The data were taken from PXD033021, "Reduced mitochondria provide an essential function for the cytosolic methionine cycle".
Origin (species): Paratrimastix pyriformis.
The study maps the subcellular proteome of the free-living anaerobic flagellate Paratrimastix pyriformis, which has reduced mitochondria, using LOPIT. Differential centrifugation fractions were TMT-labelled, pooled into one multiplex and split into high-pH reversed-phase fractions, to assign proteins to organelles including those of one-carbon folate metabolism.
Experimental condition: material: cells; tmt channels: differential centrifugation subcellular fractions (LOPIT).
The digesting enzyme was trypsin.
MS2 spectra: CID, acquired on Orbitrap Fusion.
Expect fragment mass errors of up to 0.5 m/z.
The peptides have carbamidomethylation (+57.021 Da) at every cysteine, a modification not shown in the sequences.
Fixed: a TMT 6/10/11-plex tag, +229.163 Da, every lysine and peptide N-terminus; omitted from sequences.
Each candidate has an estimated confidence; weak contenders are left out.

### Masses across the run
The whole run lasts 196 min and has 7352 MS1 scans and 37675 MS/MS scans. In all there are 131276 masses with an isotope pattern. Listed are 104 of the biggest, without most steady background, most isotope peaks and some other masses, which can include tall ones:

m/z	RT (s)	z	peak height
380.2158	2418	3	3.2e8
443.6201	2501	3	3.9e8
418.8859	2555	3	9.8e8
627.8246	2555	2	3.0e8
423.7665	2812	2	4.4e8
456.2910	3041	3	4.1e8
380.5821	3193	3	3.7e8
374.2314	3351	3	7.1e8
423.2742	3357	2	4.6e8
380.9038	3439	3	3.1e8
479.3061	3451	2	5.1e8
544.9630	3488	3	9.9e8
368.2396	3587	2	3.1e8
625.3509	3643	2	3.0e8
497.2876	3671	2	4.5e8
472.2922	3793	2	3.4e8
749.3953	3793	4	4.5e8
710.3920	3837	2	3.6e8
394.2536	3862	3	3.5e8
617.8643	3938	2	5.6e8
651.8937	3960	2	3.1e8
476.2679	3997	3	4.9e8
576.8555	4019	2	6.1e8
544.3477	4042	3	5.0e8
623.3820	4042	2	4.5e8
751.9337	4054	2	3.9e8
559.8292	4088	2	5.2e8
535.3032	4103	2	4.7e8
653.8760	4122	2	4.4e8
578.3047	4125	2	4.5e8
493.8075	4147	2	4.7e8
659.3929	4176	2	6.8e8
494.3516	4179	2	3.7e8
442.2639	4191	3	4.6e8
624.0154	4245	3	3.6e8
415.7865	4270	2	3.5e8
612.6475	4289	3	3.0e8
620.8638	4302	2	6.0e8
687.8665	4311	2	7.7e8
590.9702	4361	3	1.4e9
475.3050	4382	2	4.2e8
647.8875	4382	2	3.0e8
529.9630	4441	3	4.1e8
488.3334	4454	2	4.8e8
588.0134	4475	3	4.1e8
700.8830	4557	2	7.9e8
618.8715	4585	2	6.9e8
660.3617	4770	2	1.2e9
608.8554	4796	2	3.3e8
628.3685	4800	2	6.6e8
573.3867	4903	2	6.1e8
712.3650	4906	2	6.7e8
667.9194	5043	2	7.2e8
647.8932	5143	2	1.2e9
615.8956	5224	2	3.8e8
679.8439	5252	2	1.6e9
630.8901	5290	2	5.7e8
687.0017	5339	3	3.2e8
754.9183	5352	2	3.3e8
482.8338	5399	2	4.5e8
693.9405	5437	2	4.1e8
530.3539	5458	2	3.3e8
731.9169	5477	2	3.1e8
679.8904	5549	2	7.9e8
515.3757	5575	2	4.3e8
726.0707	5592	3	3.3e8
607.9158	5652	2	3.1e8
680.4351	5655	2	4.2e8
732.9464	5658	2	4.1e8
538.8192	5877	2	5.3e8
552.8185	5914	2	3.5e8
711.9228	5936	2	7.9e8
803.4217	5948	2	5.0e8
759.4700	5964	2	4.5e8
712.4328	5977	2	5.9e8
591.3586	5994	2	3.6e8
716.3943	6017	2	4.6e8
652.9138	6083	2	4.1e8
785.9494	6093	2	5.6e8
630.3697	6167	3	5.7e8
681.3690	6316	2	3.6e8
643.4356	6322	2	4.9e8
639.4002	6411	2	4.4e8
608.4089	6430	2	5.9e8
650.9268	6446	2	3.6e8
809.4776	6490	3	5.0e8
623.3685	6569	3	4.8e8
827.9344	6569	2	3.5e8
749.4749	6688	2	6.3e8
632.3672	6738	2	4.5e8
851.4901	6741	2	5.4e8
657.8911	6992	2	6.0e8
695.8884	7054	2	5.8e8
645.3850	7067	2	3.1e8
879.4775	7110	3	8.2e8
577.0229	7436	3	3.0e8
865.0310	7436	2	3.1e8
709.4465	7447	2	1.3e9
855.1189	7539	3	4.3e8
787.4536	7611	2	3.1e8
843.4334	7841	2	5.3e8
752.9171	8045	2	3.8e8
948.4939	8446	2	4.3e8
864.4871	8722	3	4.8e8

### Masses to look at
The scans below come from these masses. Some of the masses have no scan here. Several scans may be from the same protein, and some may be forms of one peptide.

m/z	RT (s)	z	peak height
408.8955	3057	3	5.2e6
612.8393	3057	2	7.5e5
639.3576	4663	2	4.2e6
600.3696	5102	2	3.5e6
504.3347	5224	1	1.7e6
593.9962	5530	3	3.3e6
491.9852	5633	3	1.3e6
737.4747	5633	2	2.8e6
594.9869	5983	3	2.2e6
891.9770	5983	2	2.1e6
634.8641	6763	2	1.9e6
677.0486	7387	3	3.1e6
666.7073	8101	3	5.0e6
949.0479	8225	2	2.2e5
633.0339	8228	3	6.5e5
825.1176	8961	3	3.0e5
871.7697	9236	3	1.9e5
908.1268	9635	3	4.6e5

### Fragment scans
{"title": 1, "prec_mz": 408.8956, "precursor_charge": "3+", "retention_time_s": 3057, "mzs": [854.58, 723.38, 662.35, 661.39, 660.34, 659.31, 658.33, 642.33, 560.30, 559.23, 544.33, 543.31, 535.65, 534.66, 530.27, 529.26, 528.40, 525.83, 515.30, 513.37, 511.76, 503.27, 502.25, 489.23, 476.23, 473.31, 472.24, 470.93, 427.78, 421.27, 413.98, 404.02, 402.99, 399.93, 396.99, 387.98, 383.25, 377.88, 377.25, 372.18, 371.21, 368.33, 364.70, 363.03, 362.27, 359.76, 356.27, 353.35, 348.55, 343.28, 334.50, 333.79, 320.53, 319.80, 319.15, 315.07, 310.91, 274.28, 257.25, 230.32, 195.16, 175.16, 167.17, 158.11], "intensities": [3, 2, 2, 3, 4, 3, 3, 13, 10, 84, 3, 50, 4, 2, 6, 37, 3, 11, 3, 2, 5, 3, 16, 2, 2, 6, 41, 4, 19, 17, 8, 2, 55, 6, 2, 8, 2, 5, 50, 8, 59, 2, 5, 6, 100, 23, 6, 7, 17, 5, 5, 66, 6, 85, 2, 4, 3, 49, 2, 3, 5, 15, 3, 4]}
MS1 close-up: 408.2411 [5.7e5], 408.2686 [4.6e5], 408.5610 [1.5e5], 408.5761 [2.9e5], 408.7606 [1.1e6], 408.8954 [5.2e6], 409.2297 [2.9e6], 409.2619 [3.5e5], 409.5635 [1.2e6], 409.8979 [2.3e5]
Assigned peaks: y1-NH3 158.11, y1 175.16, y2 274.28, b4++ 333.79, b1 343.28, y6++ 348.55, b5++ 362.27, y3 371.21, y3 M+1 372.18, y7++ 377.25, precursor-H2O+++ 402.99, b6++ 427.78, b2 472.24, b2 M+1 473.31, b7++ 476.23, y4 502.25, y4 M+1 503.27, b8++ 525.83, b3 529.26, b3 M+1 530.27, y5 559.23, y5 M+1 560.30, b5 723.38
Ranking:
* LEGHGMPVR, 0.99
From: WD repeat protein 61 (PAPYR_2648, A0ABQ8UQR9)

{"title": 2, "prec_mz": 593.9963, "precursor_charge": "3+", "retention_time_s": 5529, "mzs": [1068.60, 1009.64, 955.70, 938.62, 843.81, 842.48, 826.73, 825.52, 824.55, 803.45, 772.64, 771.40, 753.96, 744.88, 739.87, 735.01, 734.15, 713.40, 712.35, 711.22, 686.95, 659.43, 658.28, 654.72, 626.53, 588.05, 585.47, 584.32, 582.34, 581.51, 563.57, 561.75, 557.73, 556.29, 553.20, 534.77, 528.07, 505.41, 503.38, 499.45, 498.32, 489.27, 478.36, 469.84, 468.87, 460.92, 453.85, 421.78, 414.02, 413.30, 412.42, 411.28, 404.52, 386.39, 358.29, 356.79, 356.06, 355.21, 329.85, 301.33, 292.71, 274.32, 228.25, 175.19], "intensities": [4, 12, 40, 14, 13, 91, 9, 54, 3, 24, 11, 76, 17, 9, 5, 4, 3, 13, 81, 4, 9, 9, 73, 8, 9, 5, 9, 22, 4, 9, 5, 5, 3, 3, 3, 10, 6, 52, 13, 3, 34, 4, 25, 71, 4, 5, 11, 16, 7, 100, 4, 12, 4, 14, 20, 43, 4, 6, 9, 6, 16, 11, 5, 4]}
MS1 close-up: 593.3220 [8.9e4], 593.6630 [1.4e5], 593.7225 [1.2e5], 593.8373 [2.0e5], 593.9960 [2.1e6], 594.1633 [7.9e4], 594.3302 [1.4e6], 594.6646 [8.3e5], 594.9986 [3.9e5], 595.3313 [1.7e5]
Assigned peaks: y1 175.19, y2 274.32, b4++ 292.71, y5++ 329.85, b5++ or y9+++ 356.79, b2 358.29, y6++ 386.39, y3 411.28, y3 M+1 412.42, y7++ 421.78, b7-H2O++ 460.92, b7++ 469.84, y8++ 478.36, y4 498.32, y4 M+1 499.45, b8++ 505.41, y9++ 534.77, b4 584.32, b4 M+1 585.47, precursor-H2O+++ 588.05, y5 658.28, y5 M+1 659.43, b5 or y12++ 712.35, b12-H2O++ 744.88, b12++ 753.96, y6 771.40, b13++ 803.45, y7-H2O 824.55, b6 825.52, y7 842.48, b7 938.62, y8 955.70, b8 1009.64, y9 1068.60
Ranking:
* GAPEQLLALCSHVR, 0.99
From: Ion-transporting P-type ATPase (PAPYR_1106, A0ABQ8UTK7)

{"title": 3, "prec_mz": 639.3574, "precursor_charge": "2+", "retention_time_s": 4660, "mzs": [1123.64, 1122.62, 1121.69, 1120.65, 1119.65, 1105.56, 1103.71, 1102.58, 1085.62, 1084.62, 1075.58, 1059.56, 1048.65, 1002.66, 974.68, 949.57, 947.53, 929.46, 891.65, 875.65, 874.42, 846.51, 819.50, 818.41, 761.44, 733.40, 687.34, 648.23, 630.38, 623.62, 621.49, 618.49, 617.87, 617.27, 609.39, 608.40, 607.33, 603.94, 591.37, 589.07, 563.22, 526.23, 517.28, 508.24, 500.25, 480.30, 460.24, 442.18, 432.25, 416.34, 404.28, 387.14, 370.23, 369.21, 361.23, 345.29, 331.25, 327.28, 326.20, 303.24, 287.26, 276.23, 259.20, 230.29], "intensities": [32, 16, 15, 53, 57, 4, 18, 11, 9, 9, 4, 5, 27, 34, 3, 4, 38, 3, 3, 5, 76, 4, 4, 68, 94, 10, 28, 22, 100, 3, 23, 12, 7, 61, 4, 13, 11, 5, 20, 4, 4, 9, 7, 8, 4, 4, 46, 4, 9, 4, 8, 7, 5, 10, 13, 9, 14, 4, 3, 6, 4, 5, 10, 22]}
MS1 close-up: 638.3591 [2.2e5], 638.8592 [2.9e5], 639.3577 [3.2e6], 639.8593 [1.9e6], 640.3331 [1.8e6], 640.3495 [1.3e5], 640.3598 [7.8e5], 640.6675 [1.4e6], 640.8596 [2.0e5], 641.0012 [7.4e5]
Assigned peaks: y2-NH3 or y4++ 259.20, y2 276.23, a1 303.24, b1 331.25, y3-NH3 387.14, y3 404.28, a2 432.25, b2-H2O 442.18, b2 460.24, y4-NH3 500.25, y4 517.28, a3 563.22, b3 591.37, b4 648.23, y6 687.34, a5 733.40, b5 761.44, y7 818.41, y7 M+1 819.50, a6 846.51, b6 874.42, y8-H2O 929.46, y8 947.53, b7 1002.66, a8 1075.58, b8 1103.71
Ranking:
* TEMGLIQTR, 0.99
From: Ion-transporting P-type ATPase (PAPYR_1106, A0ABQ8UTK7)

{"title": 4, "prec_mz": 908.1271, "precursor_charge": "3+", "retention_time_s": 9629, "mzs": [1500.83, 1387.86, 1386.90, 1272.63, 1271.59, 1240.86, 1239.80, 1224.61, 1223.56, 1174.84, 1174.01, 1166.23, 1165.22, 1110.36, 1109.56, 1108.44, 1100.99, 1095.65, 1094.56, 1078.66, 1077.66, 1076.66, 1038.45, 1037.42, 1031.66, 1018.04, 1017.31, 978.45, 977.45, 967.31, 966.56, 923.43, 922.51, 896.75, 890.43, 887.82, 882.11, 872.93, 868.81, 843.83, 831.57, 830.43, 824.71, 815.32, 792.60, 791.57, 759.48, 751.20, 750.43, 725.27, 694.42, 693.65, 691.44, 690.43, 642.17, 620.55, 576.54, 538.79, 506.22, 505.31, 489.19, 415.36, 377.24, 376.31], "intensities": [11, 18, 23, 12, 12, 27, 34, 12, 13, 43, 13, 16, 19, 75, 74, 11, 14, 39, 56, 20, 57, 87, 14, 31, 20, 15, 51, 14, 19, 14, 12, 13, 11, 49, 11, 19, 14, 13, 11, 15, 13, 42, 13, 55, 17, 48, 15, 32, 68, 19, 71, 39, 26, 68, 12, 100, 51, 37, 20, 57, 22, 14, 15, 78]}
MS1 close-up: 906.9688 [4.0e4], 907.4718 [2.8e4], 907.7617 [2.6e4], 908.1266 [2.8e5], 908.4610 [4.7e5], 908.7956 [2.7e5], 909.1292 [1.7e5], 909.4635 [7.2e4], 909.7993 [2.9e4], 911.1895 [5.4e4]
Assigned peaks: y1 376.31, y1 M+1 377.24, y2 505.31, y2 M+1 506.22, y3 576.54, y4 690.43, y4 M+1 691.44, b10++ 693.65, b11++ 750.43, b5 759.48, y5 791.57, y5 M+1 792.60, b12++ 815.32, b6 830.43, b6 M+1 831.57, b13++ 843.83, y6 922.51, b15++ 966.56, b7 977.45, b7 M+1 978.45, b16++ 1017.31, y7 1037.42, y7 M+1 1038.45, b8 1076.66, b8 M+1 1077.66, y8 1094.56, y8 M+1 1095.65, b18++ 1109.56, b19-H2O++ 1165.22, b19++ 1174.01, y9 1223.56, y9 M+1 1224.61, b9 1239.80, b9 M+1 1240.86
Ranking:
* AACNLAFVYFLEGDMTNAEK, 0.99
From: Intraflagellar transport protein 88 (PAPYR_3889, A0ABQ8UNH2)

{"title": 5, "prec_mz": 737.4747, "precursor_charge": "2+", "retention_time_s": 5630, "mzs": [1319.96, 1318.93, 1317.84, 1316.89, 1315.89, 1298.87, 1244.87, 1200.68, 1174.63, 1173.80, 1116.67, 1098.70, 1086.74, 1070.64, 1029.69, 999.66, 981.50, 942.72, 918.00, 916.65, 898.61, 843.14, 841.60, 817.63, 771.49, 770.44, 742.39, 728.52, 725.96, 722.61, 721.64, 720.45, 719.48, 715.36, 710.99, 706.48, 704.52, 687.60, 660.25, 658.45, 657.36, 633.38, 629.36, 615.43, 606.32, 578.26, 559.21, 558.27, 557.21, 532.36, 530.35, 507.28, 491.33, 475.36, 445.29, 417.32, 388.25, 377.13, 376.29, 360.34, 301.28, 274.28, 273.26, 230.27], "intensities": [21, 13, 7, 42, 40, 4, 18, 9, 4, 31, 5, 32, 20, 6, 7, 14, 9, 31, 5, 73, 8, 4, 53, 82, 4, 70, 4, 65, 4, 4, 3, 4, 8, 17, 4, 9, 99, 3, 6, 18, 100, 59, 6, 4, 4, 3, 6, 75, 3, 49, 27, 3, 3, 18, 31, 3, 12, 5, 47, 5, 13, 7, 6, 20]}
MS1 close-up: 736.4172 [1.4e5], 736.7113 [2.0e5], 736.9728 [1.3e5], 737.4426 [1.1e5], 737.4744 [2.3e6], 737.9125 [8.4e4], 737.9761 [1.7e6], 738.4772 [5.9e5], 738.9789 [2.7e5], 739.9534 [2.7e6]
Assigned peaks: a1 273.26, b1 301.28, a2 360.34, y1 376.29, y1 M+1 377.13, b2 388.25, a3 417.32, b3 445.29, y2 475.36, a4 530.35, y3 532.36, b4 558.27, b4 M+1 559.21, y4-H2O 615.43, a5 629.36, y4 633.38, b5 657.36, b5 M+1 658.45, y5 704.52, precursor-H2O++ 728.52, b6 770.44, b6 M+1 771.49, y6 817.63, b7 841.60, y7-H2O 898.61, y7 916.65, b8 942.72, b9-H2O 981.50, b9 999.66, y8 1029.69, a10 1070.64, y9 1086.74, b10 1098.70, y10 1173.80, y10 M+1 1174.63
Ranking:
* ASGIVIATGVK, 0.99
From: Ion-transporting P-type ATPase (PAPYR_1106, A0ABQ8UTK7)

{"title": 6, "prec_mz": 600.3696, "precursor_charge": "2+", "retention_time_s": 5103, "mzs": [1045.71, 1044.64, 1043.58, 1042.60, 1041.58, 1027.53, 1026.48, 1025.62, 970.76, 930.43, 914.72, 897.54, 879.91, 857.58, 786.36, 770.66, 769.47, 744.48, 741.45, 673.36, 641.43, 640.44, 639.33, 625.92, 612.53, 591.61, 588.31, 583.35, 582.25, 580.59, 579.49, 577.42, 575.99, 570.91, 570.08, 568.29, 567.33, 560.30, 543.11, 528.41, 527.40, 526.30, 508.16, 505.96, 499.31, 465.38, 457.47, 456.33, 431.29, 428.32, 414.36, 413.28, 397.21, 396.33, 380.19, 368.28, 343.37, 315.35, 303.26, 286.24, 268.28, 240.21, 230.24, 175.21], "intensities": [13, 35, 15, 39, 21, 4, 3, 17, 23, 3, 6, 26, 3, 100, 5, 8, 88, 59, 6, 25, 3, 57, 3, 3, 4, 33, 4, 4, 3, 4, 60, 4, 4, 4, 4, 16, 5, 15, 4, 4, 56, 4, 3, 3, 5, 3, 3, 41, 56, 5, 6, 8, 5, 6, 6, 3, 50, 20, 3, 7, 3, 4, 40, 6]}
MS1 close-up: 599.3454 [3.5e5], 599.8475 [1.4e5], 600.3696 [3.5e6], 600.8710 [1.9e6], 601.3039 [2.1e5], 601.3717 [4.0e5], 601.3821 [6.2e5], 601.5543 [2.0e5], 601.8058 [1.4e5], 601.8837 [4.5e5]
Assigned peaks: y1 175.21, y2-NH3 286.24, y2 303.26, a1 315.35, b1 343.37, y3-H2O 413.28, a2 428.32, y3 431.29, b2 456.33, b2 M+1 457.47, a3 499.31, b3 527.40, b3 M+1 528.41, y4 560.30, precursor-H2O++ 591.61, b4 640.44, b4 M+1 641.43, y5 673.36, y6 744.48, b5 769.47, b5 M+1 770.66, y7 857.58, b6 897.54, b7 1025.62, b7 M+1 1026.48
Ranking:
* LLAIEQQR, 0.99
From: Intraflagellar transport protein 88 (PAPYR_3889, A0ABQ8UNH2)

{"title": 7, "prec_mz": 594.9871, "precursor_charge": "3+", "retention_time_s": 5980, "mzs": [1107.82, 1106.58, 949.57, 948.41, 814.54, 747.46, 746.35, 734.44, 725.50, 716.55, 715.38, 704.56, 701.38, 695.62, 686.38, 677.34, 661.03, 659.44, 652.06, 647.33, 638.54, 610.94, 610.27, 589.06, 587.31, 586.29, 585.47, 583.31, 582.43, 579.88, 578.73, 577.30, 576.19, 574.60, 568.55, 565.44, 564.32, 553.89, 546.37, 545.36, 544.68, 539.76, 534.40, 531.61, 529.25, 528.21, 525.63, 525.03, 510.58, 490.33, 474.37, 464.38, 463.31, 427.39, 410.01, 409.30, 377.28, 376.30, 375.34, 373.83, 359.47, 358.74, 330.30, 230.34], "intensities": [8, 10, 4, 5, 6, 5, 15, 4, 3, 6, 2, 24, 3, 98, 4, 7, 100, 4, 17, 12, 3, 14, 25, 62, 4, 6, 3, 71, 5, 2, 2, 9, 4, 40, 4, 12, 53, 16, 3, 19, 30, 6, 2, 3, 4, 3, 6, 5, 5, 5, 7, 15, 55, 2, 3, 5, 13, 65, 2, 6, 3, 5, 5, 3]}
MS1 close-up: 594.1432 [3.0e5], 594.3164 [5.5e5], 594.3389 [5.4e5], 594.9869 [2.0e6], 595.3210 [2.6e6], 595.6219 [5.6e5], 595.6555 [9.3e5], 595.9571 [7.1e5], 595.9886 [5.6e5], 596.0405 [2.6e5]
Assigned peaks: y1 376.30, y1 M+1 377.28, y2 463.31, y2 M+1 464.38, b8-H2O++ 544.68, b8++ 553.89, y3 564.32, y3 M+1 565.44, b2 576.19, precursor-H2O+++ 589.06, b9++ 610.27, b3 647.33, b10-H2O++ 652.06, y4-H2O 659.44, b10++ 661.03, y4 677.34, b11-H2O++ 695.62, b11++ 704.56, y5 734.44, b4 746.35, b4 M+1 747.46, b6 948.41, b8 1106.58
Ranking:
* CWAVSDTGLTSK, 0.99
From: WD repeat protein 61 (PAPYR_2648, A0ABQ8UQR9)

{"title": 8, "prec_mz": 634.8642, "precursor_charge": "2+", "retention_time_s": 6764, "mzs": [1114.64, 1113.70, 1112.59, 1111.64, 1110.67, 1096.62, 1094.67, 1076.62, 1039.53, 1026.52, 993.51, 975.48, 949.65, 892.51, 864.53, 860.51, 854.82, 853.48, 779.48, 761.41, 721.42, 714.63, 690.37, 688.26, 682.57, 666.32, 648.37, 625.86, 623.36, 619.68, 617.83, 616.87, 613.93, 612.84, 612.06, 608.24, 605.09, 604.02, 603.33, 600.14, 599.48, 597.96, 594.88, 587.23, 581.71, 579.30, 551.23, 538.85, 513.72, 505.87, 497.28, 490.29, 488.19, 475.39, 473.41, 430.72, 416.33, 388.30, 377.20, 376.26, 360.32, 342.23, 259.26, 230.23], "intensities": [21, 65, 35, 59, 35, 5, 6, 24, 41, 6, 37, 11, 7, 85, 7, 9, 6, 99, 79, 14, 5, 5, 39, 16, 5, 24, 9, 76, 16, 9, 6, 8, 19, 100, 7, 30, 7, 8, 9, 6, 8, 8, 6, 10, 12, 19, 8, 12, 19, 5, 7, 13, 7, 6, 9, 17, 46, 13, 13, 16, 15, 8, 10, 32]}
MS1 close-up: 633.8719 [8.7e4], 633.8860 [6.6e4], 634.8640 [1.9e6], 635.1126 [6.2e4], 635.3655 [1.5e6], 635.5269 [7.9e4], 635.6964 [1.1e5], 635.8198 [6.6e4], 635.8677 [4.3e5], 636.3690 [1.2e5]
Assigned peaks: y3 377.20, a1 388.30, b1 416.33, y4 490.29, a2 551.23, b2 579.30, y5 603.33, precursor-H2O++ 625.86, b3-H2O 648.37, b3 666.32, y6 690.37, b4-H2O 761.41, b4 779.48, y7 853.48, a5 864.53, b5 892.51, b6-H2O 975.48, b6 993.51, b7-H2O 1076.62, b7 1094.67
Ranking:
* WYSLITTR, 0.99
From: Intraflagellar transport protein 88 (PAPYR_3889, A0ABQ8UNH2)

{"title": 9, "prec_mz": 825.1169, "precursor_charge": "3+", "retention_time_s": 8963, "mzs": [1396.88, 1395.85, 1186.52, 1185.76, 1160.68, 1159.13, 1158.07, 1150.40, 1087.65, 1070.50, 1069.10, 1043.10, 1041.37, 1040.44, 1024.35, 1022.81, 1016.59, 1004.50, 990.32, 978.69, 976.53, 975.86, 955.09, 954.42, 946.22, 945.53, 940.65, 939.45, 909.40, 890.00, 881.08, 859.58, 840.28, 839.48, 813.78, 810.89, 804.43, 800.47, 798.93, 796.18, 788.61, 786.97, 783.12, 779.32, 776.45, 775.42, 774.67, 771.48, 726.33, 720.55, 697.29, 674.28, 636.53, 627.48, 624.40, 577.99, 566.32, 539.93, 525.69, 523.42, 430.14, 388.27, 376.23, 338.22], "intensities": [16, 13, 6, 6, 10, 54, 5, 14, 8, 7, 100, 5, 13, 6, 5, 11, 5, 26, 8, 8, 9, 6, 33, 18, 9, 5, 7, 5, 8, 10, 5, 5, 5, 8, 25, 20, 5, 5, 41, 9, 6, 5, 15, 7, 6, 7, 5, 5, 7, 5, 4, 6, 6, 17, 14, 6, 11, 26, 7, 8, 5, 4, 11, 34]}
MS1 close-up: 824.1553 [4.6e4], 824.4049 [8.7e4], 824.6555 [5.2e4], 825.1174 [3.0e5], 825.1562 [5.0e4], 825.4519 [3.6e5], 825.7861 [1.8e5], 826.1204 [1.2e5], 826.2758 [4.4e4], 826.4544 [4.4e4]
Assigned peaks: y2 338.22, b2 430.14, b7++ 539.93, y4 566.32, b4 674.28, b5 775.42, y6-NH3 779.32, b11++ 783.12, y6 796.18, b12++ 839.48, b13++ 890.00, y7 909.40, b14++ 954.42, y8-H2O or b15++ 1004.50, y16++ or y8 1022.81, b17++ 1150.40, y9 1185.76, y11 1395.85
Ranking:
* AEMLTFRPIYILTEVEYR, 0.99
From: Translocon-associated protein subunit beta (PAPYR_460, A0ABQ8UXJ0)

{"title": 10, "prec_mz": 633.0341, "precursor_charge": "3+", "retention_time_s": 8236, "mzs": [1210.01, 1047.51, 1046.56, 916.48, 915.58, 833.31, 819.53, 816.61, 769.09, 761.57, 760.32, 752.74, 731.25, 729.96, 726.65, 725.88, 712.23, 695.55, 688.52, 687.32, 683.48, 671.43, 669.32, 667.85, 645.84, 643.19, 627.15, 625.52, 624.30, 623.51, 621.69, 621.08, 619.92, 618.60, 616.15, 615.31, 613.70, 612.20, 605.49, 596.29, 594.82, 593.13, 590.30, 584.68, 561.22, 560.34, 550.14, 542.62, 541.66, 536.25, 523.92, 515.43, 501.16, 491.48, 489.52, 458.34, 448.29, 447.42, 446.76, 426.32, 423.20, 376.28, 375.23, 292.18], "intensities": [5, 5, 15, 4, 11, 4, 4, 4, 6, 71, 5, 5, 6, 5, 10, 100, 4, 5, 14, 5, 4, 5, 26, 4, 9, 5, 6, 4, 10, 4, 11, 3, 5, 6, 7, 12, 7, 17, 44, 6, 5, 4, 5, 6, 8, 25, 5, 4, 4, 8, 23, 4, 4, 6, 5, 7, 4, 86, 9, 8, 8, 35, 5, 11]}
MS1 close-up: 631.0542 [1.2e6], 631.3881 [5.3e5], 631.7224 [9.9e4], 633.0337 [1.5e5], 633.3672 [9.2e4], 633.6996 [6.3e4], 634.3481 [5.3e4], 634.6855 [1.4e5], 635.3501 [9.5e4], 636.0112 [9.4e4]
Assigned peaks: y1 376.28, y5++ 426.32, y2 447.42, y2 M+1 448.29, b7++ 458.34, b8++ 523.92, y3 or a4 560.34, b9++ 605.49, b10++ 669.32, y4-NH3 671.43, b5-H2O 683.48, y4 688.52, b11++ 725.88, b12++ 761.57, b6 816.61, b7 915.58, b7 M+1 916.48, b8 1046.56, b8 M+1 1047.51
Ranking:
* LGTSIDVMYQLAK, 0.99
From: Intraflagellar transport protein 88 (PAPYR_3889, A0ABQ8UNH2)

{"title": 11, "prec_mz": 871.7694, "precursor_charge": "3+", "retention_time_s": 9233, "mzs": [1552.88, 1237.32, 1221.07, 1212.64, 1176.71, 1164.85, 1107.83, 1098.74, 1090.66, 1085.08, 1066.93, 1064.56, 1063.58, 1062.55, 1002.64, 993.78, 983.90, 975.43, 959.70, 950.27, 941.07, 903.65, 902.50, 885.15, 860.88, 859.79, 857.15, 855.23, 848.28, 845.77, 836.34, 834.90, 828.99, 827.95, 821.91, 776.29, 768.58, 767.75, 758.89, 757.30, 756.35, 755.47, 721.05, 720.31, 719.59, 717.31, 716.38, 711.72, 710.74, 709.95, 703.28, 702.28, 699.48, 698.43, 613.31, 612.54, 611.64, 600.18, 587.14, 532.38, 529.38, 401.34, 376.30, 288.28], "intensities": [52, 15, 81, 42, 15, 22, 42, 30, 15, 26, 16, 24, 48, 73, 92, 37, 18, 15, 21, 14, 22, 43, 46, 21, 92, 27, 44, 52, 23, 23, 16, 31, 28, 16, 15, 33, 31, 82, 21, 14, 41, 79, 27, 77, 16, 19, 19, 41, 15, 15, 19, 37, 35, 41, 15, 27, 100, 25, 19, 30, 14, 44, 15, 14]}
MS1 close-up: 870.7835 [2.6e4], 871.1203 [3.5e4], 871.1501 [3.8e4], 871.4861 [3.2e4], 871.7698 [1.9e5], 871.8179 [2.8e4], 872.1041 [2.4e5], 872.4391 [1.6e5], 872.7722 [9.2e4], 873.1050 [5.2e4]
Assigned peaks: y2 288.28, y3 401.34, b2 529.38, y6 698.43, b11++ 720.31, y7 755.47, y7 M+1 756.35, b12++ 776.29, y15++ 885.15, y8 902.50, y9 1062.55, y9 M+1 1063.58
Ranking:
* IWATGSEDM[+15.9949]DSLCFGSPILLR, 0.99
From: Flap endonuclease 1 (PAPYR_312, A0ABQ8UVE1)

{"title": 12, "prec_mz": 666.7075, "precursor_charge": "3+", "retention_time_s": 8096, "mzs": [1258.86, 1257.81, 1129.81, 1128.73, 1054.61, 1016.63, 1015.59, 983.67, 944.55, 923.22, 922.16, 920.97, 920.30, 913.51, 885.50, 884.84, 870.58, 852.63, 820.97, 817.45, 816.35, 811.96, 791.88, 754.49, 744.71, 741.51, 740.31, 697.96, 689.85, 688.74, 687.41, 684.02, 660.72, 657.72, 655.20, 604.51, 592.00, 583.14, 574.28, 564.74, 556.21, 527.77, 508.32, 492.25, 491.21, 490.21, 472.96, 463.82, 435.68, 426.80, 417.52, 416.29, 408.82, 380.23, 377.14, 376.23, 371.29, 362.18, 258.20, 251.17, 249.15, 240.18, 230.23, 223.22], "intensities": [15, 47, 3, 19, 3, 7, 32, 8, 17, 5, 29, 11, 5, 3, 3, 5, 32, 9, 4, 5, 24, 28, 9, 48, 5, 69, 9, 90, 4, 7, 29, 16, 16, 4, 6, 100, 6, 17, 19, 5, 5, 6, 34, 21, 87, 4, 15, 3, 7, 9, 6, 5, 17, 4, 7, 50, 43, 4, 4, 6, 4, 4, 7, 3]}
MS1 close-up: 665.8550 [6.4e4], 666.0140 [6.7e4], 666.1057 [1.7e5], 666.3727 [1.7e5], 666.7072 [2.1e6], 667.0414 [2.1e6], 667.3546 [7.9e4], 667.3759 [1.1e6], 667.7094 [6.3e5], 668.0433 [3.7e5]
Assigned peaks: y4++ 371.29, y1 376.23, y1 M+1 377.14, b5++ 408.82, b1 416.29, b6-H2O++ 463.82, b6++ 472.96, y2 491.21, b7++ 508.32, y7++ 527.77, b3 574.28, y8-H2O++ 583.14, y8++ 592.00, y3 604.51, precursor-H2O+++ 660.72, b4 687.41, b10++ 697.96, y4 741.51, b11++ 754.49, y12++ 791.88, b12++ 811.96, b5 816.35, b5 M+1 817.45, y5-H2O 852.63, y5 870.58, b6 944.55, y6 983.67, b7 1015.59, b7 M+1 1016.63, y7 1054.61, b8 1128.73, b8 M+1 1129.81, b9 1257.81, b9 M+1 1258.86
Ranking:
* WGTIEQALEHLDK, 0.99
From: Flap endonuclease 1 (PAPYR_312, A0ABQ8UVE1)

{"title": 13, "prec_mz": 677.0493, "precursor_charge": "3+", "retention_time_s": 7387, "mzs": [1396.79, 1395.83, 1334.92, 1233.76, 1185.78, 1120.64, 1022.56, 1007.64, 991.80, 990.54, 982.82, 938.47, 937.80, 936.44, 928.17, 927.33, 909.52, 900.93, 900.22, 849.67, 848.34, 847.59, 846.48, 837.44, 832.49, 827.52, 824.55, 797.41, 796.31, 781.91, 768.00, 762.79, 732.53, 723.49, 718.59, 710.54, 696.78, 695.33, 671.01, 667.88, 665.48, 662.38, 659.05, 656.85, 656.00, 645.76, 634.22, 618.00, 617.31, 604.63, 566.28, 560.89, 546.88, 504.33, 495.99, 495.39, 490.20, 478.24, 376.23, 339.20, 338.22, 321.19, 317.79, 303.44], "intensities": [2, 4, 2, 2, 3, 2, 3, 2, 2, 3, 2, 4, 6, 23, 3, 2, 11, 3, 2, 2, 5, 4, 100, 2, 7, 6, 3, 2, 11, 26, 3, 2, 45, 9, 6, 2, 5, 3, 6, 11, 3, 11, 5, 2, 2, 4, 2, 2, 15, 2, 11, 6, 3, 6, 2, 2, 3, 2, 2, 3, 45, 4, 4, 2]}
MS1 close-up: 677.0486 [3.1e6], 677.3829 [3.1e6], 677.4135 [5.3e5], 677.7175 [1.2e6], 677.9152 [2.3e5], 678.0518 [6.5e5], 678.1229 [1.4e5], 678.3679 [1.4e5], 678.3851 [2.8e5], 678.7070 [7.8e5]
Compared with scan 9, this peptide measures about 444.20 Da lighter. The peaks in common include scan 9's y2, y4, y6, y7, y9 and y11. Moved by the same mass, divided by the ion's charge: that scan's b7++ to 317.79 (b3++ here), b11++ to 560.89 (b7++ here), b13++ to 667.88 (b9++ here), b14++ to 732.53 (b10++ here), b17++ to 928.17 (b13++ here).
Assigned peaks: b3++ 317.79, y2-NH3 321.19, y2 338.22, b6++ 504.33, b7++ 560.89, y4 566.28, b8++ or b3-NH3 617.31, b9-H2O++ 659.05, b9++ 667.88, y5 695.33, b10-H2O++ 723.49, b10++ 732.53, b11++ 781.91, y6 796.31, y6 M+1 797.41, b5-NH3 827.52, b12++ 846.48, y7 909.52, b13++ 928.17, b6-NH3 990.54, b6 1007.64, y8 1022.56, b7 1120.64, y9 1185.78, b8 1233.76, b9 1334.92, y11 1395.83, y11 M+1 1396.79
Ranking:
* TFRPIYILTEVEYR, 0.99
From: Translocon-associated protein subunit beta (PAPYR_460, A0ABQ8UXJ0)

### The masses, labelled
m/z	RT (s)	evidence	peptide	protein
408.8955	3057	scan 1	LEGHGMPVR	WD repeat protein 61 (A0ABQ8UQR9)
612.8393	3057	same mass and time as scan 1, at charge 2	LEGHGMPVR	WD repeat protein 61 (A0ABQ8UQR9)
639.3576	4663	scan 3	TEMGLIQTR	Ion-transporting P-type ATPase (A0ABQ8UTK7)
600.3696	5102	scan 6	LLAIEQQR	Intraflagellar transport protein 88 (A0ABQ8UNH2)
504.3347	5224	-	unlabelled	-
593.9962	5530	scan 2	GAPEQLLALCSHVR	Ion-transporting P-type ATPase (A0ABQ8UTK7)
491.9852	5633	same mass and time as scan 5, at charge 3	ASGIVIATGVK	Ion-transporting P-type ATPase (A0ABQ8UTK7)
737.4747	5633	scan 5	ASGIVIATGVK	Ion-transporting P-type ATPase (A0ABQ8UTK7)
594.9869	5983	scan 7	CWAVSDTGLTSK	WD repeat protein 61 (A0ABQ8UQR9)
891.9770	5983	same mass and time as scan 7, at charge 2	CWAVSDTGLTSK	WD repeat protein 61 (A0ABQ8UQR9)
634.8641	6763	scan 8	WYSLITTR	Intraflagellar transport protein 88 (A0ABQ8UNH2)
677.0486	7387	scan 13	TFRPIYILTEVEYR	Translocon-associated protein subunit beta (A0ABQ8UXJ0)
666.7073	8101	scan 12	WGTIEQALEHLDK	Flap endonuclease 1 (A0ABQ8UVE1)
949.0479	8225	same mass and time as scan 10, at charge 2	LGTSIDVMYQLAK	Intraflagellar transport protein 88 (A0ABQ8UNH2)
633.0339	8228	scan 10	LGTSIDVMYQLAK	Intraflagellar transport protein 88 (A0ABQ8UNH2)
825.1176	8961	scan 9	AEMLTFRPIYILTEVEYR	Translocon-associated protein subunit beta (A0ABQ8UXJ0)
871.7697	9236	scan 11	IWATGSEDM[+15.9949]DSLCFGSPILLR	Flap endonuclease 1 (A0ABQ8UVE1)
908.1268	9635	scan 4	AACNLAFVYFLEGDMTNAEK	Intraflagellar transport protein 88 (A0ABQ8UNH2)

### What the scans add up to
- Scans 1 and 7: 2 peptides of WD repeat protein 61 (PAPYR_2648, A0ABQ8UQR9). These scans cover residues 45-56 and 188-196 of its 305 residues.
- Scans 2, 3 and 5: 3 peptides of Ion-transporting P-type ATPase (PAPYR_1106, A0ABQ8UTK7). These scans cover residues 222-241 and 521-534 of its 1098 residues.
- Scans 4, 6, 8 and 10: 4 peptides of Intraflagellar transport protein 88 (PAPYR_3889, A0ABQ8UNH2). These scans cover residues 110-117, 270-289, 366-378 and 392-399 of its 534 residues.
- Scans 9 and 13: 2 peptides of Translocon-associated protein subunit beta (PAPYR_460, A0ABQ8UXJ0). These scans cover residues 148-165 of its 206 residues.
- Scans 11 and 12: 2 peptides of Flap endonuclease 1 (PAPYR_312, A0ABQ8UVE1). These scans cover residues 172-192 and 253-265 of its 416 residues.